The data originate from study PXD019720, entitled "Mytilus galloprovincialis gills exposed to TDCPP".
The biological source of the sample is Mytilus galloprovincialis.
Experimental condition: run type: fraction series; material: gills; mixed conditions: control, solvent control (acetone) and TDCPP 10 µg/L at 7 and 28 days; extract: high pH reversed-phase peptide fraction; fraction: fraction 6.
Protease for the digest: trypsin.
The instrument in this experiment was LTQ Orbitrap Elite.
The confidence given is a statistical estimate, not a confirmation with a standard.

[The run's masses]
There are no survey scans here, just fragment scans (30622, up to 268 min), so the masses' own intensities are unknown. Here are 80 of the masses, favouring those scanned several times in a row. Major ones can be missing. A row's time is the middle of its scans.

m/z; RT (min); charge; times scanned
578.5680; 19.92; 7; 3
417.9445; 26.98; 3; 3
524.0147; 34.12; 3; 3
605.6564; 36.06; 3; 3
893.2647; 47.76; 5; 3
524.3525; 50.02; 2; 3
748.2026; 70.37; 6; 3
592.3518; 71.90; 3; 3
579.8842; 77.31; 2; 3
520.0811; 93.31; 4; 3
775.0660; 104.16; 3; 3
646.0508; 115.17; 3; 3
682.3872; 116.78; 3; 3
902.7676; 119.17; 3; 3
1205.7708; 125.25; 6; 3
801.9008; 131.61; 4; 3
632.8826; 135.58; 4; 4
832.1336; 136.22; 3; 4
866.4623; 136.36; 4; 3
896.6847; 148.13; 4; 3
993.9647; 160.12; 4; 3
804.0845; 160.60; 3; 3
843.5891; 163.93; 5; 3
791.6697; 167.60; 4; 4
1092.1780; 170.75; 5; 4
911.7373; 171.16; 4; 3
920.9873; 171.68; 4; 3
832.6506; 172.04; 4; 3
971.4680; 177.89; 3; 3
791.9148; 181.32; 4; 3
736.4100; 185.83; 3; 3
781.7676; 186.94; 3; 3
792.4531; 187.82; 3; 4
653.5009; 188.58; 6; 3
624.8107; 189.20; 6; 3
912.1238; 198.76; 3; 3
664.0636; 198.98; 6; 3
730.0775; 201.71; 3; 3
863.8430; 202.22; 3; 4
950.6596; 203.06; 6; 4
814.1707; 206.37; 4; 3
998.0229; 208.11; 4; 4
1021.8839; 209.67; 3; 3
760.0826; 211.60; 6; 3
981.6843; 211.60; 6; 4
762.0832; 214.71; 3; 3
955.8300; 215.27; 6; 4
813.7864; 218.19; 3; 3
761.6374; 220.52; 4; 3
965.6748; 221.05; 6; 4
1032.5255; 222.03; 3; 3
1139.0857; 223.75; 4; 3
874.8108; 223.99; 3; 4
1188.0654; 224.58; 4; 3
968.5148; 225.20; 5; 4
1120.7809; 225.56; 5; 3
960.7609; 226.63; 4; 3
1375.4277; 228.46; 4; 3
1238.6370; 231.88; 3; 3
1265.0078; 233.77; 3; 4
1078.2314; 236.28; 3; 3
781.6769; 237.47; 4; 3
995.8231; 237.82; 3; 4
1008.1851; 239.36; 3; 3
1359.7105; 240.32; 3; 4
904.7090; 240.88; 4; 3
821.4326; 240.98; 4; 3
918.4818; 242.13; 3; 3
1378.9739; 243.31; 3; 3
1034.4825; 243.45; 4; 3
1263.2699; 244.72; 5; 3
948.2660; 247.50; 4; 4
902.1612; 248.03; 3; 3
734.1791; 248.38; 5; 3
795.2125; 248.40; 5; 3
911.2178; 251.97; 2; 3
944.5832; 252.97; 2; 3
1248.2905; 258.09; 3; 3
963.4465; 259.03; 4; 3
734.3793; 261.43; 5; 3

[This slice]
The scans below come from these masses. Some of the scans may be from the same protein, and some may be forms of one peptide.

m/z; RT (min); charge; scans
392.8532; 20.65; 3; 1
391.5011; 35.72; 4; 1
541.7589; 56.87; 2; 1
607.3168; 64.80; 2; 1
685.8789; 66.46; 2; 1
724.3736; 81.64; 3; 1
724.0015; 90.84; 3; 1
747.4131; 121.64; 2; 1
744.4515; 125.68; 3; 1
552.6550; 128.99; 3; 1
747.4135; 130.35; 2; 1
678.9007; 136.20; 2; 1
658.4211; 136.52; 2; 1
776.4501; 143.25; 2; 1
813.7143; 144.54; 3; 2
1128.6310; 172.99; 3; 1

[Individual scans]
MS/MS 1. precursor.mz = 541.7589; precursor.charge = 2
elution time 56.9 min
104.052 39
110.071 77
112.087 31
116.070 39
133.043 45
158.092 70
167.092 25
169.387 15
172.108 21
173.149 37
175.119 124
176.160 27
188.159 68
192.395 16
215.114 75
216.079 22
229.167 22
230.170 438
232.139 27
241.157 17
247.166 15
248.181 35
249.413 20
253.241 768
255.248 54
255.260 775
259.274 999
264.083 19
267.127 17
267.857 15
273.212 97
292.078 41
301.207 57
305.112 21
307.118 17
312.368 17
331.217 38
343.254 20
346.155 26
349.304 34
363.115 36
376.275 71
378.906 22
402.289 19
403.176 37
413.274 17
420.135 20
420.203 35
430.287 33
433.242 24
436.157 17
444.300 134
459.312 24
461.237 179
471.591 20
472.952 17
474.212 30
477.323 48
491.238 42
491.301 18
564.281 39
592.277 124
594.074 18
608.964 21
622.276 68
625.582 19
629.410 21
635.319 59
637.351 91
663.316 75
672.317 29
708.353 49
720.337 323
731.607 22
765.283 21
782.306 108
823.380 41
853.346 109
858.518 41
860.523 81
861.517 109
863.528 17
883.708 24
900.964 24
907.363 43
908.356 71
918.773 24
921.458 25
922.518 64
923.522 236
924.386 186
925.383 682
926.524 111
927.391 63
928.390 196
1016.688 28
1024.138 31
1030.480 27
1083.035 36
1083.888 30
Shortlist:
- [TMT6plex]-AC[Carbamidomethyl]MAGMGR [99%]
Protein: Melanoma-associated antigen p97 (MGAL_10B061956, A0A8B6ENF7)
Fragment annotation: y(1) +R 175.119, y(2) +G 232.139, y(4) +GM 420.203, y(5) +A 491.238, y(6) +M 622.276, y(7) +C[Carbamidomethyl] 782.306, b(1) +[TMT6plex]-A 301.207, b(2) +C[Carbamidomethyl] 461.237, b(3) +M 592.277, b(4) +A 663.316, b(5) +G 720.337, y(1)-NH3 158.092, y(2)-NH3 215.114, y(3)-NH3 346.155, y(4)-NH3 403.176, y(5)-NH3 474.212, y(7)-NH3 765.283, a(1) 273.212, a(2) 433.242, a(3) 564.281, a(4) 635.319, immonium M 104.052, immonium R-NH3 112.087, immonium C(cam) 133.043, intact tag 230.170

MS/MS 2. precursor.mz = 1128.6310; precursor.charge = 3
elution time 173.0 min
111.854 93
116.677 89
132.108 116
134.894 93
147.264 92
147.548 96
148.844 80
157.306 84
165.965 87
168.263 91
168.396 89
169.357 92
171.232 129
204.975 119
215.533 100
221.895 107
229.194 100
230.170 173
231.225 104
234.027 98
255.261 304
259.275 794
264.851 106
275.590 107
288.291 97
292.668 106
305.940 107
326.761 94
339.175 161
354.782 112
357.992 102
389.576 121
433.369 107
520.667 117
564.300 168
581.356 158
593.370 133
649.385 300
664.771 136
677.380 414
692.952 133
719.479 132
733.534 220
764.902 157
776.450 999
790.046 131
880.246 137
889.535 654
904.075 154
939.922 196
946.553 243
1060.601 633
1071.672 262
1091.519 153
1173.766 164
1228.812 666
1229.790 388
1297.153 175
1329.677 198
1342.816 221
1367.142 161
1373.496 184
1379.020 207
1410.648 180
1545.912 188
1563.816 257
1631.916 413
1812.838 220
Shortlist:
- [TMT6plex]-GYNIVLGNPDGVNPLSGGSDPGILDK[TMT6plex]K[TMT6plex] [90%]
Protein: MACPF domain-containing protein (MGAL_10B031320, A0A8B6CM93)
Fragment annotation: y(2) +K[TMT6plex]K[TMT6plex] 733.534, y(7) 1228.812, y(12) 1631.916, b(3) +[TMT6plex]-GYN 564.300, b(4) +I 677.380, b(5) +V 776.450, b(6) +L 889.535, b(7) +G 946.553, b(8) +N 1060.601, a(4) 649.385, intact tag 230.170

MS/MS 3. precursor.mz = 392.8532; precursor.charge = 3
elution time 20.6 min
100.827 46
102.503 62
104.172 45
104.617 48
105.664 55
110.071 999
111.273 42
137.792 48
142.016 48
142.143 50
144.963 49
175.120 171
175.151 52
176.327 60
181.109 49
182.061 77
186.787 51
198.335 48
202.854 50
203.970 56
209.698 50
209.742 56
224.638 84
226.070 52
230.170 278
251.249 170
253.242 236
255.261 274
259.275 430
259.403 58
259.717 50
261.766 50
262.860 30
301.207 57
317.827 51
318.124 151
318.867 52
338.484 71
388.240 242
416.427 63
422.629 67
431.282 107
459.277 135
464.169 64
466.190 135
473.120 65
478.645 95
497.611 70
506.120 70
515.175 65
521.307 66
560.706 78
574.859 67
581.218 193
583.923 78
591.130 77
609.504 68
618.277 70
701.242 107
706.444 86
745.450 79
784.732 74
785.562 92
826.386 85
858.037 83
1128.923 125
Shortlist:
- [TMT6plex]-ASAHDMC[Carbamidomethyl]R [99%]
Protein: Histone deacetylase (MGAL_10B043449, A0A8B6E8V8)
Fragment annotation: y(1) +R 175.120, y(3) +MC[Carbamidomethyl] 466.190, y(4) +D 581.218, b(1) +[TMT6plex]-A 301.207, b(2) +S 388.240, b(3) +A 459.277, y(2)-NH3 318.124, a(3) 431.282, immonium H 110.071, intact tag 230.170

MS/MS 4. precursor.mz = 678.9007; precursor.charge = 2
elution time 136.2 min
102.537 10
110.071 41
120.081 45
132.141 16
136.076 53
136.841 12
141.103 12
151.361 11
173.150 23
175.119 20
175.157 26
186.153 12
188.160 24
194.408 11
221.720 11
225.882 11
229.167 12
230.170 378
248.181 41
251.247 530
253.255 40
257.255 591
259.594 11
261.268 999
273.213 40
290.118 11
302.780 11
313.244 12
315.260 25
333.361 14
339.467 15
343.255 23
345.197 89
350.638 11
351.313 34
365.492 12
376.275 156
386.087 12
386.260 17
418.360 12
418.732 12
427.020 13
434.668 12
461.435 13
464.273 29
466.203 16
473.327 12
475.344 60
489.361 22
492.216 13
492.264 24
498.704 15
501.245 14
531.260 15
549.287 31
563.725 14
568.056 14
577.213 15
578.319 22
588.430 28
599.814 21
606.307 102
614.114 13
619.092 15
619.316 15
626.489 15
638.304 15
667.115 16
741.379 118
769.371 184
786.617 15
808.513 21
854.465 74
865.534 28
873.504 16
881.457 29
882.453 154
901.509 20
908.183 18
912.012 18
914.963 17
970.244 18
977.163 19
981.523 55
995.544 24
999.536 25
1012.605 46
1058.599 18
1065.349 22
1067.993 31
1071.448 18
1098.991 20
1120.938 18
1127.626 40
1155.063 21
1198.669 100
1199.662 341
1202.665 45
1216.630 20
Shortlist:
- [TMT6plex]-DFGGYLVK[TMT6plex] [99%]
Protein: C-type lectin domain-containing protein (MGAL_10B004208, A0A8B6BSB3)
Fragment annotation: y(1) +K[TMT6plex] 376.275, y(2) +V 475.344, y(3) +L 588.430, y(5) +GY 808.513, y(6) +G 865.534, y(7) +F 1012.605, b(1) +[TMT6plex]-D 345.197, b(2) +F 492.264, b(3) +G 549.287, b(4) +G 606.307, b(5) +Y 769.371, b(6) +L 882.453, b(7) +V 981.523, a(2) 464.273, a(5) 741.379, a(6) 854.465, immonium F 120.081, immonium Y 136.076, intact tag 230.170

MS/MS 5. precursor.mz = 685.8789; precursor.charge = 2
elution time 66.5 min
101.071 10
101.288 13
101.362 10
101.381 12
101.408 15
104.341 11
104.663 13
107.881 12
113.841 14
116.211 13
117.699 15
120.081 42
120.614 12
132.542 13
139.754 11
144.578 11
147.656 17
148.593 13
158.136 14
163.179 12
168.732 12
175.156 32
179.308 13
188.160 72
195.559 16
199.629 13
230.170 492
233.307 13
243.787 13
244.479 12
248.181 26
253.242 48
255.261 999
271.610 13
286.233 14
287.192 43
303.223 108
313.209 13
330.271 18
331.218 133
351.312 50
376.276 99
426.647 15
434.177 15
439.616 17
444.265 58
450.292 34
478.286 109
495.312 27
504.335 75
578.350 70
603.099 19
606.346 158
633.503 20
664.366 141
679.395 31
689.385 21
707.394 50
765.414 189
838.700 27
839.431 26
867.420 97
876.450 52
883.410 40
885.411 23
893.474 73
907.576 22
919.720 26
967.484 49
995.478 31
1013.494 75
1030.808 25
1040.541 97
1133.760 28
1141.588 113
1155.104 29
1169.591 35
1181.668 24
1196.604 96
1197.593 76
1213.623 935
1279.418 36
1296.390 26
Shortlist:
- [TMT6plex]-TFQM[Oxidation]QNK[TMT6plex] [25%]
- another sequence or form [75%]
Protein: B box-type domain-containing protein (MGAL_10B072864, A0A8B6F5K5), if the peptide is right
Fragment annotation: y(1) +K[TMT6plex] 376.276, y(4) +M[Oxidation]QN 765.414, y(5) +Q 893.474, y(6) +F 1040.541, b(1) +[TMT6plex]-T 331.218, b(2) +F 478.286, b(3) +Q 606.346, b(6) +M[Oxidation]QN 995.478, y(5)-NH3 876.450, b(4)-CH4SO 689.385, a(1) 303.223, a(2) 450.292, a(3) 578.350, a(6) 967.484, immonium Q 101.071, immonium F 120.081, intact tag 230.170

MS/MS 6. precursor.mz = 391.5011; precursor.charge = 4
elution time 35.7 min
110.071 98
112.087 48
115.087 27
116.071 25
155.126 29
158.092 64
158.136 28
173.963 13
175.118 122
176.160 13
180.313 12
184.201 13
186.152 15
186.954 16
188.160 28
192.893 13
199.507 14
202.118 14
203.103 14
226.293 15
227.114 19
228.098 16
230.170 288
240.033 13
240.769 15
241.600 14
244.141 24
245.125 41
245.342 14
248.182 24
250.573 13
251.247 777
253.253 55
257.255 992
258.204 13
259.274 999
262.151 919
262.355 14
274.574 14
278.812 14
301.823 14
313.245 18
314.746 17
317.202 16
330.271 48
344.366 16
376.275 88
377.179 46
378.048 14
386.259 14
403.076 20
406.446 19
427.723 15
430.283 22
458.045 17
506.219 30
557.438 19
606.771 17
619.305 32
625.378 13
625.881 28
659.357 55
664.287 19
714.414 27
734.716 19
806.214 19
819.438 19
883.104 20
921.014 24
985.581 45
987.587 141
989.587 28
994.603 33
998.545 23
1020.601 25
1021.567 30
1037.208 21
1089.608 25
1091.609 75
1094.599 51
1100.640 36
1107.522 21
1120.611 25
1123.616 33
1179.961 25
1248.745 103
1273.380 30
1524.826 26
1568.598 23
Shortlist:
- [TMT6plex]-K[TMT6plex]K[TMT6plex]LEDSR [95%]
Protein: Septin (MGAL_10B044968, A0A8B6BFN0)
Fragment annotation: y(1) +R 175.118, y(2) +S 262.151, y(3) +D 377.179, y(4) +E 506.219, y(5) +L 619.305, y(1)-NH3 158.092, y(2)-H2O 244.141, y(2)-NH3 245.125, immonium R-NH3 112.087, intact tag 230.170

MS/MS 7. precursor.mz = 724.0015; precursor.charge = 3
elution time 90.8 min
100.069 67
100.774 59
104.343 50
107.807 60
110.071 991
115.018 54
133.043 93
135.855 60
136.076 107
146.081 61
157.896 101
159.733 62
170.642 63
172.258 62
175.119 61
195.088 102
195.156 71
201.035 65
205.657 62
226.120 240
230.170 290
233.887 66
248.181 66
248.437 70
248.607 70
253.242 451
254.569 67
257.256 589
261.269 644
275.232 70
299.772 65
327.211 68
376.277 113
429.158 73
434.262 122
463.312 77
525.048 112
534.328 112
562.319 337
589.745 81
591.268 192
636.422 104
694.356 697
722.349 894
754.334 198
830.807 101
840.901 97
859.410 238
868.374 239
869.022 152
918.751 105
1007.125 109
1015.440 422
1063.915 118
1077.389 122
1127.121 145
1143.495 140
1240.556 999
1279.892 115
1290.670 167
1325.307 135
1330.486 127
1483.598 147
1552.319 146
Shortlist:
- [TMT6plex]-GFQC[Carbamidomethyl]HAPQFNYGAQC[Carbamidomethyl]R [99%]
Protein: Uncharacterized protein (MGAL_10B071837, A0A8B6G253)
Fragment annotation: y(1) +R 175.119, y(5) 591.268, y(6) +Y 754.334, y(7) +N 868.374, y(8) +F 1015.440, y(9) +Q 1143.495, y(10) +P 1240.556, b(2) +[TMT6plex]-GF 434.262, b(3) +Q 562.319, b(4) +C[Carbamidomethyl] 722.349, b(5) +H 859.410, a(3) 534.328, a(4) 694.356, internal PQ 226.120, immonium H 110.071, immonium C(cam) 133.043, immonium Y 136.076, intact tag 230.170

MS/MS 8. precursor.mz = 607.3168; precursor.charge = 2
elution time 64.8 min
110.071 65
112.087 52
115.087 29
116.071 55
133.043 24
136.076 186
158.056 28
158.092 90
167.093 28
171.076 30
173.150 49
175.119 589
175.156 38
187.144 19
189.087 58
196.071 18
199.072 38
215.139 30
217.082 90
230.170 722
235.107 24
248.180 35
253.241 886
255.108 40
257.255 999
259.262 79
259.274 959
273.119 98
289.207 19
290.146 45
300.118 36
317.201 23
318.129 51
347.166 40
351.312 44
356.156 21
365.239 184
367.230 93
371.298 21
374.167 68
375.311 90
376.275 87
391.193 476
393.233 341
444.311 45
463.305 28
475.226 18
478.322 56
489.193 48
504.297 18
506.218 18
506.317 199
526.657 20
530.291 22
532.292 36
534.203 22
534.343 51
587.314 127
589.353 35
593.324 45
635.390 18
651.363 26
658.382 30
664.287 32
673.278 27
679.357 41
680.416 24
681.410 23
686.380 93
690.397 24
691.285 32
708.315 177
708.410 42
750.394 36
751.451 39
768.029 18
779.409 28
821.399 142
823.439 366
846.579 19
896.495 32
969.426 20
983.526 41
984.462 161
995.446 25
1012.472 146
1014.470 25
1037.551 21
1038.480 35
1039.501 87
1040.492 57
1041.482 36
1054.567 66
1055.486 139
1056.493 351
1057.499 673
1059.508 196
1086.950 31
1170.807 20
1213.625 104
Shortlist:
- [TMT6plex]-YITTDTDR [99%]
Protein: Reticulocalbin-3 (MGAL_10B092212B, A0A8B6GTM1)
Fragment annotation: y(1) +R 175.119, y(2) +D 290.146, y(3) +T 391.193, y(4) +D 506.218, y(6) +TT 708.315, y(7) +I 821.399, b(1) +[TMT6plex]-Y 393.233, b(2) +I 506.317, b(4) +TT 708.410, b(5) +D 823.439, y(1)-NH3 158.092, y(2)-NH3 273.119, y(3)-NH3 374.167, y(4)-NH3 489.193, y(6)-NH3 691.285, b(3)-H2O 589.353, b(4)-H2O 690.397, a(1) 365.239, a(2) 478.322, a(4) 680.416, precursor 1213.625, internal TTD-H2O 300.118, internal TTD 318.129, immonium R-NH3 112.087, immonium Y 136.076, intact tag 230.170
Likely interfering peptide: [TMT6plex]-SNTFASK[TMT6plex]/2 at m/z 606.85, with y(1) 376.275, y(2) 463.305, b(3) 532.292, y(3) 534.343, b(4) 679.357, y(4) 681.410, b(5) 750.394

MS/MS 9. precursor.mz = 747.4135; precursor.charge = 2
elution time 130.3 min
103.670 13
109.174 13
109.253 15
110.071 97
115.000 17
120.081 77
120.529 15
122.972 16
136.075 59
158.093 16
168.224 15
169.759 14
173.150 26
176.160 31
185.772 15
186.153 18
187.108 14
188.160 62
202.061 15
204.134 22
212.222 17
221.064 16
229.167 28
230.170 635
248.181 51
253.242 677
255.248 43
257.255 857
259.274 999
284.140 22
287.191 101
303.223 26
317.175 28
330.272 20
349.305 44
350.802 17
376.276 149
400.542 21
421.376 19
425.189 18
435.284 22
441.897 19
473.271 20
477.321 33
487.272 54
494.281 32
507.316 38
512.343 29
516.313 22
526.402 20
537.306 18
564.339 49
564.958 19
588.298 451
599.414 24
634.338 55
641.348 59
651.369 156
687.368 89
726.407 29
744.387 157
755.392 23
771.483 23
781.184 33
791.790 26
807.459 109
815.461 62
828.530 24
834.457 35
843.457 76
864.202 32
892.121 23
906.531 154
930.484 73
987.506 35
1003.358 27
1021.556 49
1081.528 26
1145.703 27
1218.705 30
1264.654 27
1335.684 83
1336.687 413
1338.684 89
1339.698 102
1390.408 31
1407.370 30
Shortlist:
- [TMT6plex]-GWDVGVSGMK[TMT6plex] [99%]
Protein: peptidylprolyl isomerase (MGAL_10B081786, A0A8B6C2S6)
Fragment annotation: y(1) +K[TMT6plex] 376.276, y(2) +M 507.316, y(3) +G 564.339, y(4) +S 651.369, y(6) +GV 807.459, y(7) +V 906.531, y(8) +D 1021.556, b(1) +[TMT6plex]-G 287.191, b(2) +W 473.271, b(3) +D 588.298, b(4) +V 687.368, b(5) +G 744.387, b(6) +V 843.457, b(7) +S 930.484, b(8) +G 987.506, y(4)-NH3 634.338, a(6) 815.461, intact tag 230.170

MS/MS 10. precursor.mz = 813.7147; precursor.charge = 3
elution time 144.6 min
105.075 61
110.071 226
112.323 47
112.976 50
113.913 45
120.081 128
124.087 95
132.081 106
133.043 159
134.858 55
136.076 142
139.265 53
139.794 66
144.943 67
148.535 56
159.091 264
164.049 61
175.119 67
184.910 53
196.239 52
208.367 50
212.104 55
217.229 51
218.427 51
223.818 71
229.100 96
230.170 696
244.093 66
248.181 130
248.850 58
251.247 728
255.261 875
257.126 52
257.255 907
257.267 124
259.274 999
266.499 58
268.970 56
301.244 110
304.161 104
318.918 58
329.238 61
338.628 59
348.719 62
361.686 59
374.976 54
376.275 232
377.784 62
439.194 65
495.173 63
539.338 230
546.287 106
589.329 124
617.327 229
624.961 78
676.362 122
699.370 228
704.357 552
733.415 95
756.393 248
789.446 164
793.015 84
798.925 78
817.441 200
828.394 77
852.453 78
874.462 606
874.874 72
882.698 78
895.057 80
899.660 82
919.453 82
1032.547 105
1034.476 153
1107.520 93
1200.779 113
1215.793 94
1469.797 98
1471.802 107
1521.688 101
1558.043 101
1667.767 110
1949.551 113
Shortlist:
- [TMT6plex]-VGC[Carbamidomethyl]ASIGWGGC[Carbamidomethyl]ADYGC[Carbamidomethyl]YK[TMT6plex] [99%]
Protein: Uncharacterized protein (MGAL_10B015669, A0A8B6G2P8)
Fragment annotation: y(1) +K[TMT6plex] 376.275, y(2) +Y 539.338, y(3) +C[Carbamidomethyl] 699.370, y(4) +G 756.393, y(5) +Y 919.453, y(6) +D 1034.476, b(1) +[TMT6plex]-V 329.238, b(3) +GC[Carbamidomethyl] 546.287, b(4) +A 617.327, b(5) +S 704.357, b(6) +I 817.441, b(7) +G 874.462, a(1) 301.244, a(4) 589.329, a(5) 676.362, a(6) 789.446, immonium C(cam) 133.043, immonium Y 136.076, immonium W 159.091, intact tag 230.170

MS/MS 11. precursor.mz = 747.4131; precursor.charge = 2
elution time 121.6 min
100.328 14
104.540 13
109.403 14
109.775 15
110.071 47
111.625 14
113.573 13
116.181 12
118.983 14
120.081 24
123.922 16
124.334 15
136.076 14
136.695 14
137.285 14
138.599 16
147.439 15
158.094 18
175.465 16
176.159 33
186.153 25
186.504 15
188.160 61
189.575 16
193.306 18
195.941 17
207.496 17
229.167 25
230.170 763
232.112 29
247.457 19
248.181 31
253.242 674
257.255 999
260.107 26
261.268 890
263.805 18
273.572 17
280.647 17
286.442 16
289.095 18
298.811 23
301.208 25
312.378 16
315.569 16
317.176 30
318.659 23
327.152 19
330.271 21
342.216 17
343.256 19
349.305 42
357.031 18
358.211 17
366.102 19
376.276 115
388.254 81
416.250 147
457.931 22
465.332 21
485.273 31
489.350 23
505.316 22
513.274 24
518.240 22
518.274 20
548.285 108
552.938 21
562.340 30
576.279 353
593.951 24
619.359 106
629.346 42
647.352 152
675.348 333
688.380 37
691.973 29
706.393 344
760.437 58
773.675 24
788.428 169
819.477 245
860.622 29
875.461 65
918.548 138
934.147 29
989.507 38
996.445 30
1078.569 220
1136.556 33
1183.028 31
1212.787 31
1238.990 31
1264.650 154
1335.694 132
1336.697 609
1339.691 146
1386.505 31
Shortlist:
- [TMT6plex]-WC[Carbamidomethyl]VISGGEK[TMT6plex] [99%]
Protein: Melanoma-associated antigen p97 (MGAL_10B061956, A0A8B6ENF7)
Fragment annotation: y(1) +K[TMT6plex] 376.276, y(2) +E 505.316, y(3) +G 562.340, y(4) +G 619.359, y(5) +S 706.393, y(6) +I 819.477, y(7) +V 918.548, y(8) +C[Carbamidomethyl] 1078.569, b(1) +[TMT6plex]-W 416.250, b(2) +C[Carbamidomethyl] 576.279, b(3) +V 675.348, b(4) +I 788.428, b(5) +S 875.461, b(7) +GG 989.507, y(5)-H2O 688.380, a(1) 388.254, a(2) 548.285, a(3) 647.352, a(4) 760.437, intact tag 230.170

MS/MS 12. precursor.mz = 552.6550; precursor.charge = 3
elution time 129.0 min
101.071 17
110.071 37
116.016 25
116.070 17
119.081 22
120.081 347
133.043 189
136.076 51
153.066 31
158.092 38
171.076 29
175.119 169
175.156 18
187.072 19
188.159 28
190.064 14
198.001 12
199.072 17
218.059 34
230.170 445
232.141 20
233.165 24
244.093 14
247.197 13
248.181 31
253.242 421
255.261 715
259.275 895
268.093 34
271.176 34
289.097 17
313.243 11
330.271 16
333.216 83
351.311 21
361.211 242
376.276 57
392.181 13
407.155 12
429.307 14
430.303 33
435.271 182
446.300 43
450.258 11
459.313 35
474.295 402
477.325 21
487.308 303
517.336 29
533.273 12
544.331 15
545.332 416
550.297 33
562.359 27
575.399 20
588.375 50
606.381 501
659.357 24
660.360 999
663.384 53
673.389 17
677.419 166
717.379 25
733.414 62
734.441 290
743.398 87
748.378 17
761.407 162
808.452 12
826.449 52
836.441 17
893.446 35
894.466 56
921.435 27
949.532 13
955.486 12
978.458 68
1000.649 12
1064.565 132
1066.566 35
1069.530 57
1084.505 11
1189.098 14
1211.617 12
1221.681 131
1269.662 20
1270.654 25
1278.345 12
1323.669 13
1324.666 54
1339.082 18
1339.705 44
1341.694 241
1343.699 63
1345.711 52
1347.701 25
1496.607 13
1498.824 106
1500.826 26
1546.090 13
Shortlist:
- [TMT6plex]-K[TMT6plex]NEYLDFLR [90%]
Protein: MACPF domain-containing protein (MGAL_10B031320, A0A8B6CM93)
Fragment annotation: y(1) +R 175.119, y(3) +FL 435.271, y(4) +D 550.297, y(5) +L 663.384, y(6) +Y 826.449, y(7) +E 955.486, y(8) +N 1069.530, b(6) 1221.681, y(1)-NH3 158.092, y(2)-NH3 271.176, y(4)-NH3 533.273, immonium F 120.081, immonium Y 136.076, intact tag 230.170

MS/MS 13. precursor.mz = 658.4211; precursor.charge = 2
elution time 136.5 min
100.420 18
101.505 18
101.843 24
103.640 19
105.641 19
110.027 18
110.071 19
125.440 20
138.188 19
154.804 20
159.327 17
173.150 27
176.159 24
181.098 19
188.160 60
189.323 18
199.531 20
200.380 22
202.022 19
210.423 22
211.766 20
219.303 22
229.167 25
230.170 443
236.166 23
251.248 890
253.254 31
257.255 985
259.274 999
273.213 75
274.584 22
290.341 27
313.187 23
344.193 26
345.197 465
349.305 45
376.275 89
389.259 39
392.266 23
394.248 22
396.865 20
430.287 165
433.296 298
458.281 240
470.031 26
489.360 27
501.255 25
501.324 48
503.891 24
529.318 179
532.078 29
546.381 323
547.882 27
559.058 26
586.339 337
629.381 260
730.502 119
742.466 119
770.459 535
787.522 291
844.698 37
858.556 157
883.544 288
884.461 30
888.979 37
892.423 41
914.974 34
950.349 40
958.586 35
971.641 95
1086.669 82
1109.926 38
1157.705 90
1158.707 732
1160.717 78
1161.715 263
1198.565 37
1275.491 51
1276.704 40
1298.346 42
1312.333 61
Shortlist:
- [TMT6plex]-DLAGAIIGK[TMT6plex] [99%]
Protein: Heterogeneous nuclear ribonucleoprotein K (MGAL_10B008791, A0A8B6C7U1)
Fragment annotation: y(1) +K[TMT6plex] 376.275, y(2) +G 433.296, y(3) +I 546.381, y(5) +AI 730.502, y(6) +G 787.522, y(7) +A 858.556, y(8) +L 971.641, b(1) +[TMT6plex]-D 345.197, b(2) +L 458.281, b(3) +A 529.318, b(4) +G 586.339, b(6) +AI 770.459, b(7) +I 883.544, a(2) 430.287, a(3) 501.324, a(6) 742.466, internal LAGA 313.187, intact tag 230.170

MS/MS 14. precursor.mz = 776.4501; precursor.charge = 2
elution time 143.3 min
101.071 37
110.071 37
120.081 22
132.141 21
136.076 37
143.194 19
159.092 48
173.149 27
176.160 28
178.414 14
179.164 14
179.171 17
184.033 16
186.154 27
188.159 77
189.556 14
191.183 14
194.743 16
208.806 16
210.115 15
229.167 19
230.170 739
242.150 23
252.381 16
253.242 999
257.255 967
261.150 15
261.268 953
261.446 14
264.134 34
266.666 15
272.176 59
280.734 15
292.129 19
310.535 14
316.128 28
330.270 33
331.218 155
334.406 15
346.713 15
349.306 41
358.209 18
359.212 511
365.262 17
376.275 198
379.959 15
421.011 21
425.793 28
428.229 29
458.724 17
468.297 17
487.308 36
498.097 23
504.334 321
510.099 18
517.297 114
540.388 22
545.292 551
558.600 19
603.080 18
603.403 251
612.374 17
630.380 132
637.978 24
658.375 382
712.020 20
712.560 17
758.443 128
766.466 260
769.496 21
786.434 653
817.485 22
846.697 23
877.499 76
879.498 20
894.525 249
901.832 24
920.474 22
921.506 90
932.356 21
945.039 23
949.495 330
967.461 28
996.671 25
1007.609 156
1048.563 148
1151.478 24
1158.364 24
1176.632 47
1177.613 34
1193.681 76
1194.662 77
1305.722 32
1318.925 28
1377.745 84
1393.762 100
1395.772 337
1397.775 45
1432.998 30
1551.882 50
Shortlist:
- [TMT6plex]-EWIQYVQK[TMT6plex] [99%]
Protein: Reticulocalbin-3 (MGAL_10B092212B, A0A8B6GTM1)
Fragment annotation: y(1) +K[TMT6plex] 376.275, y(2) +Q 504.334, y(3) +V 603.403, y(4) +Y 766.466, y(5) +Q 894.525, y(6) +I 1007.609, y(7) +W 1193.681, b(1) +[TMT6plex]-E 359.212, b(2) +W 545.292, b(3) +I 658.375, b(4) +Q 786.434, b(5) +Y 949.495, b(6) +V 1048.563, b(7) +Q 1176.632, y(2)-NH3 487.308, y(5)-NH3 877.499, a(1) 331.218, a(2) 517.297, a(3) 630.380, a(4) 758.443, a(5) 921.506, internal IQ 242.150, internal QY-CO 264.134, internal QY 292.129, internal WIQ 428.229, immonium Q 101.071, immonium Y 136.076, immonium W 159.092, intact tag 230.170

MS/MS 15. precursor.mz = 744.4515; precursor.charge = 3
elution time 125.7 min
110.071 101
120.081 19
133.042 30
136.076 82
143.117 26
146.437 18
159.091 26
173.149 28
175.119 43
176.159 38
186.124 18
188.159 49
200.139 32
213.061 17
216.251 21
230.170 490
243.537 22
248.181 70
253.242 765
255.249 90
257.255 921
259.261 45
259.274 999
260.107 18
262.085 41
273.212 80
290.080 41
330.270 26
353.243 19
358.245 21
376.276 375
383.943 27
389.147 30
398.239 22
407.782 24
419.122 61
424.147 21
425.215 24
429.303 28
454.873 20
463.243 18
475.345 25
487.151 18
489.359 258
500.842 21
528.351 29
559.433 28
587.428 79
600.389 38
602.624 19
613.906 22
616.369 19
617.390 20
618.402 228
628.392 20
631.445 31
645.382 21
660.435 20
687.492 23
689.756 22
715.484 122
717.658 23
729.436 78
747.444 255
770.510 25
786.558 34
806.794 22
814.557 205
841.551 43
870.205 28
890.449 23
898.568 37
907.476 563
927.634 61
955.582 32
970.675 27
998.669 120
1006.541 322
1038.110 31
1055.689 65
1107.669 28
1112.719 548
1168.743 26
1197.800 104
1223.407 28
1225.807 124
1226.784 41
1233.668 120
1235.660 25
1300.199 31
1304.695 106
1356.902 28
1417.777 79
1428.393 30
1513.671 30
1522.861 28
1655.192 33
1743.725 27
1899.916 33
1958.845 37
Shortlist:
- [TMT6plex]-K[TMT6plex]QVLAGGIVC[Carbamidomethyl]EELK[TMT6plex] [99%]
Protein: peptidylprolyl isomerase (MGAL_10B081786, A0A8B6C2S6)
Fragment annotation: y(1) +K[TMT6plex] 376.276, y(2) +L 489.359, y(3) +E 618.402, y(4) +E 747.444, y(5) +C[Carbamidomethyl] 907.476, y(6) +V 1006.541, y(9) +GGI 1233.668, y(10) +A 1304.695, y(11) +L 1417.777, b(1) +[TMT6plex]-K[TMT6plex] 587.428, b(2) +Q 715.484, b(2)^2 358.245, b(3) +V 814.557, b(3)^2 407.782, b(4) +L 927.634, b(5) +A 998.669, b(6) +G 1055.689, b(6)^2 528.351, b(7) +G 1112.719, b(8) +I 1225.807, y(3)-H2O 600.389, y(4)-H2O 729.436, y(5)-NH3 890.449, a(1) 559.433, a(2) 687.492, a(3) 786.558, a(5) 970.675, a(8) 1197.800, internal VC[Carbamidomethyl] 260.107, internal C[Carbamidomethyl]E-CO 262.085, internal C[Carbamidomethyl]E 290.080, internal VC[Carbamidomethyl]E 389.147, internal C[Carbamidomethyl]EE 419.122, immonium C(cam) 133.042, intact tag 230.170

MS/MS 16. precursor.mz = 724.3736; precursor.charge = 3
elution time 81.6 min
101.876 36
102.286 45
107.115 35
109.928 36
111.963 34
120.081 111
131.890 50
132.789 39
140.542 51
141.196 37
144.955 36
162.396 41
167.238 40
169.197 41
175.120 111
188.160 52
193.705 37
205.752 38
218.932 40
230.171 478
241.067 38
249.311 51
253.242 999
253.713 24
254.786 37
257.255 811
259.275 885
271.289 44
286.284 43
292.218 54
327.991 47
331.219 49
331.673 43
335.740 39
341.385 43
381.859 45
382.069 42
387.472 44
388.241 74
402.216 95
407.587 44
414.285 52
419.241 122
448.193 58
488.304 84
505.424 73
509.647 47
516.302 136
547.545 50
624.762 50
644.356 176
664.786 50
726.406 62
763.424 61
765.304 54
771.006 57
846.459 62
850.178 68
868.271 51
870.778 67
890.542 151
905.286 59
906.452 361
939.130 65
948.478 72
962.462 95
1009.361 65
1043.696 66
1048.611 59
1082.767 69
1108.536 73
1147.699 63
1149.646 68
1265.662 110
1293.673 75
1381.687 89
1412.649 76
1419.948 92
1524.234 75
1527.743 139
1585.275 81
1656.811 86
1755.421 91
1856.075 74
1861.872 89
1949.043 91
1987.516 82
Shortlist:
- [TMT6plex]-TGQQFDSC[Carbamidomethyl]QGGK[TMT6plex]PFR [99%]
Protein: peptidylprolyl isomerase (MGAL_10B081786, A0A8B6C2S6)
Fragment annotation: y(1) +R 175.120, y(3) +PF 419.241, y(6) +GGK[TMT6plex] 890.542, y(9) +SC[Carbamidomethyl]Q 1265.662, y(11) +FD 1527.743, b(1) +[TMT6plex]-T 331.219, b(2) +G 388.241, b(3) +Q 516.302, b(4) +Q 644.356, b(6) +FD 906.452, y(3)-NH3 402.216, a(3) 488.304, immonium F 120.081, intact tag 230.171

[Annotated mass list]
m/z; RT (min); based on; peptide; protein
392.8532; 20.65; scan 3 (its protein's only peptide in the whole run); [TMT6plex]-ASAHDMC[Carbamidomethyl]R; Histone deacetylase (A0A8B6E8V8) (rests on one peptide)
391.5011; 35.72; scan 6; [TMT6plex]-K[TMT6plex]K[TMT6plex]LEDSR; Septin (A0A8B6BFN0)
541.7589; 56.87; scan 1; [TMT6plex]-AC[Carbamidomethyl]MAGMGR; Melanoma-associated antigen p97 (A0A8B6ENF7)
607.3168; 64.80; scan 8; [TMT6plex]-YITTDTDR; Reticulocalbin-3 (A0A8B6GTM1)
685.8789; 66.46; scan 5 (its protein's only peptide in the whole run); [TMT6plex]-TFQM[Oxidation]QNK[TMT6plex] (only a guess); B box-type domain-containing protein (A0A8B6F5K5), if the peptide is right (rests on one peptide)
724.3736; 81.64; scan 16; [TMT6plex]-TGQQFDSC[Carbamidomethyl]QGGK[TMT6plex]PFR; peptidylprolyl isomerase (A0A8B6C2S6)
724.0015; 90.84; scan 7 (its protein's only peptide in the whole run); [TMT6plex]-GFQC[Carbamidomethyl]HAPQFNYGAQC[Carbamidomethyl]R; Uncharacterized protein (A0A8B6G253) (rests on one peptide)
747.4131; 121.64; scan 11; [TMT6plex]-WC[Carbamidomethyl]VISGGEK[TMT6plex]; Melanoma-associated antigen p97 (A0A8B6ENF7)
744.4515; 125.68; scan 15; [TMT6plex]-K[TMT6plex]QVLAGGIVC[Carbamidomethyl]EELK[TMT6plex]; peptidylprolyl isomerase (A0A8B6C2S6)
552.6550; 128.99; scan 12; [TMT6plex]-K[TMT6plex]NEYLDFLR; MACPF domain-containing protein (A0A8B6CM93)
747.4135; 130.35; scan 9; [TMT6plex]-GWDVGVSGMK[TMT6plex]; peptidylprolyl isomerase (A0A8B6C2S6)
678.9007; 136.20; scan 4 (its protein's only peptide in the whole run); [TMT6plex]-DFGGYLVK[TMT6plex]; C-type lectin domain-containing protein (A0A8B6BSB3) (rests on one peptide)
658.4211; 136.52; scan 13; [TMT6plex]-DLAGAIIGK[TMT6plex]; Heterogeneous nuclear ribonucleoprotein K (A0A8B6C7U1)
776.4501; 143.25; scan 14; [TMT6plex]-EWIQYVQK[TMT6plex]; Reticulocalbin-3 (A0A8B6GTM1)
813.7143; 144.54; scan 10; [TMT6plex]-VGC[Carbamidomethyl]ASIGWGGC[Carbamidomethyl]ADYGC[Carbamidomethyl]YK[TMT6plex]; Uncharacterized protein (A0A8B6G2P8)
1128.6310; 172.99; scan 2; [TMT6plex]-GYNIVLGNPDGVNPLSGGSDPGILDK[TMT6plex]K[TMT6plex]; MACPF domain-containing protein (A0A8B6CM93)

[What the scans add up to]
- Scans 1 and 11: 2 peptides of Melanoma-associated antigen p97 (MGAL_10B061956, A0A8B6ENF7). These scans cover residues 388-396 and 492-499 of its 777 residues.
- Scans 2 and 12: 2 peptides of MACPF domain-containing protein (MGAL_10B031320, A0A8B6CM93). These scans cover residues 26-52 and 174-182 of its 543 residues.
- Scans 8 and 14: 2 peptides of Reticulocalbin-3 (MGAL_10B092212B, A0A8B6GTM1). These scans cover residues 101-108 and 110-117 of its 320 residues.
- Scans 9, 15 and 16: 3 peptides of peptidylprolyl isomerase (MGAL_10B081786, A0A8B6C2S6). These scans cover residues 292-305, 329-343 and 354-363 of its 402 residues.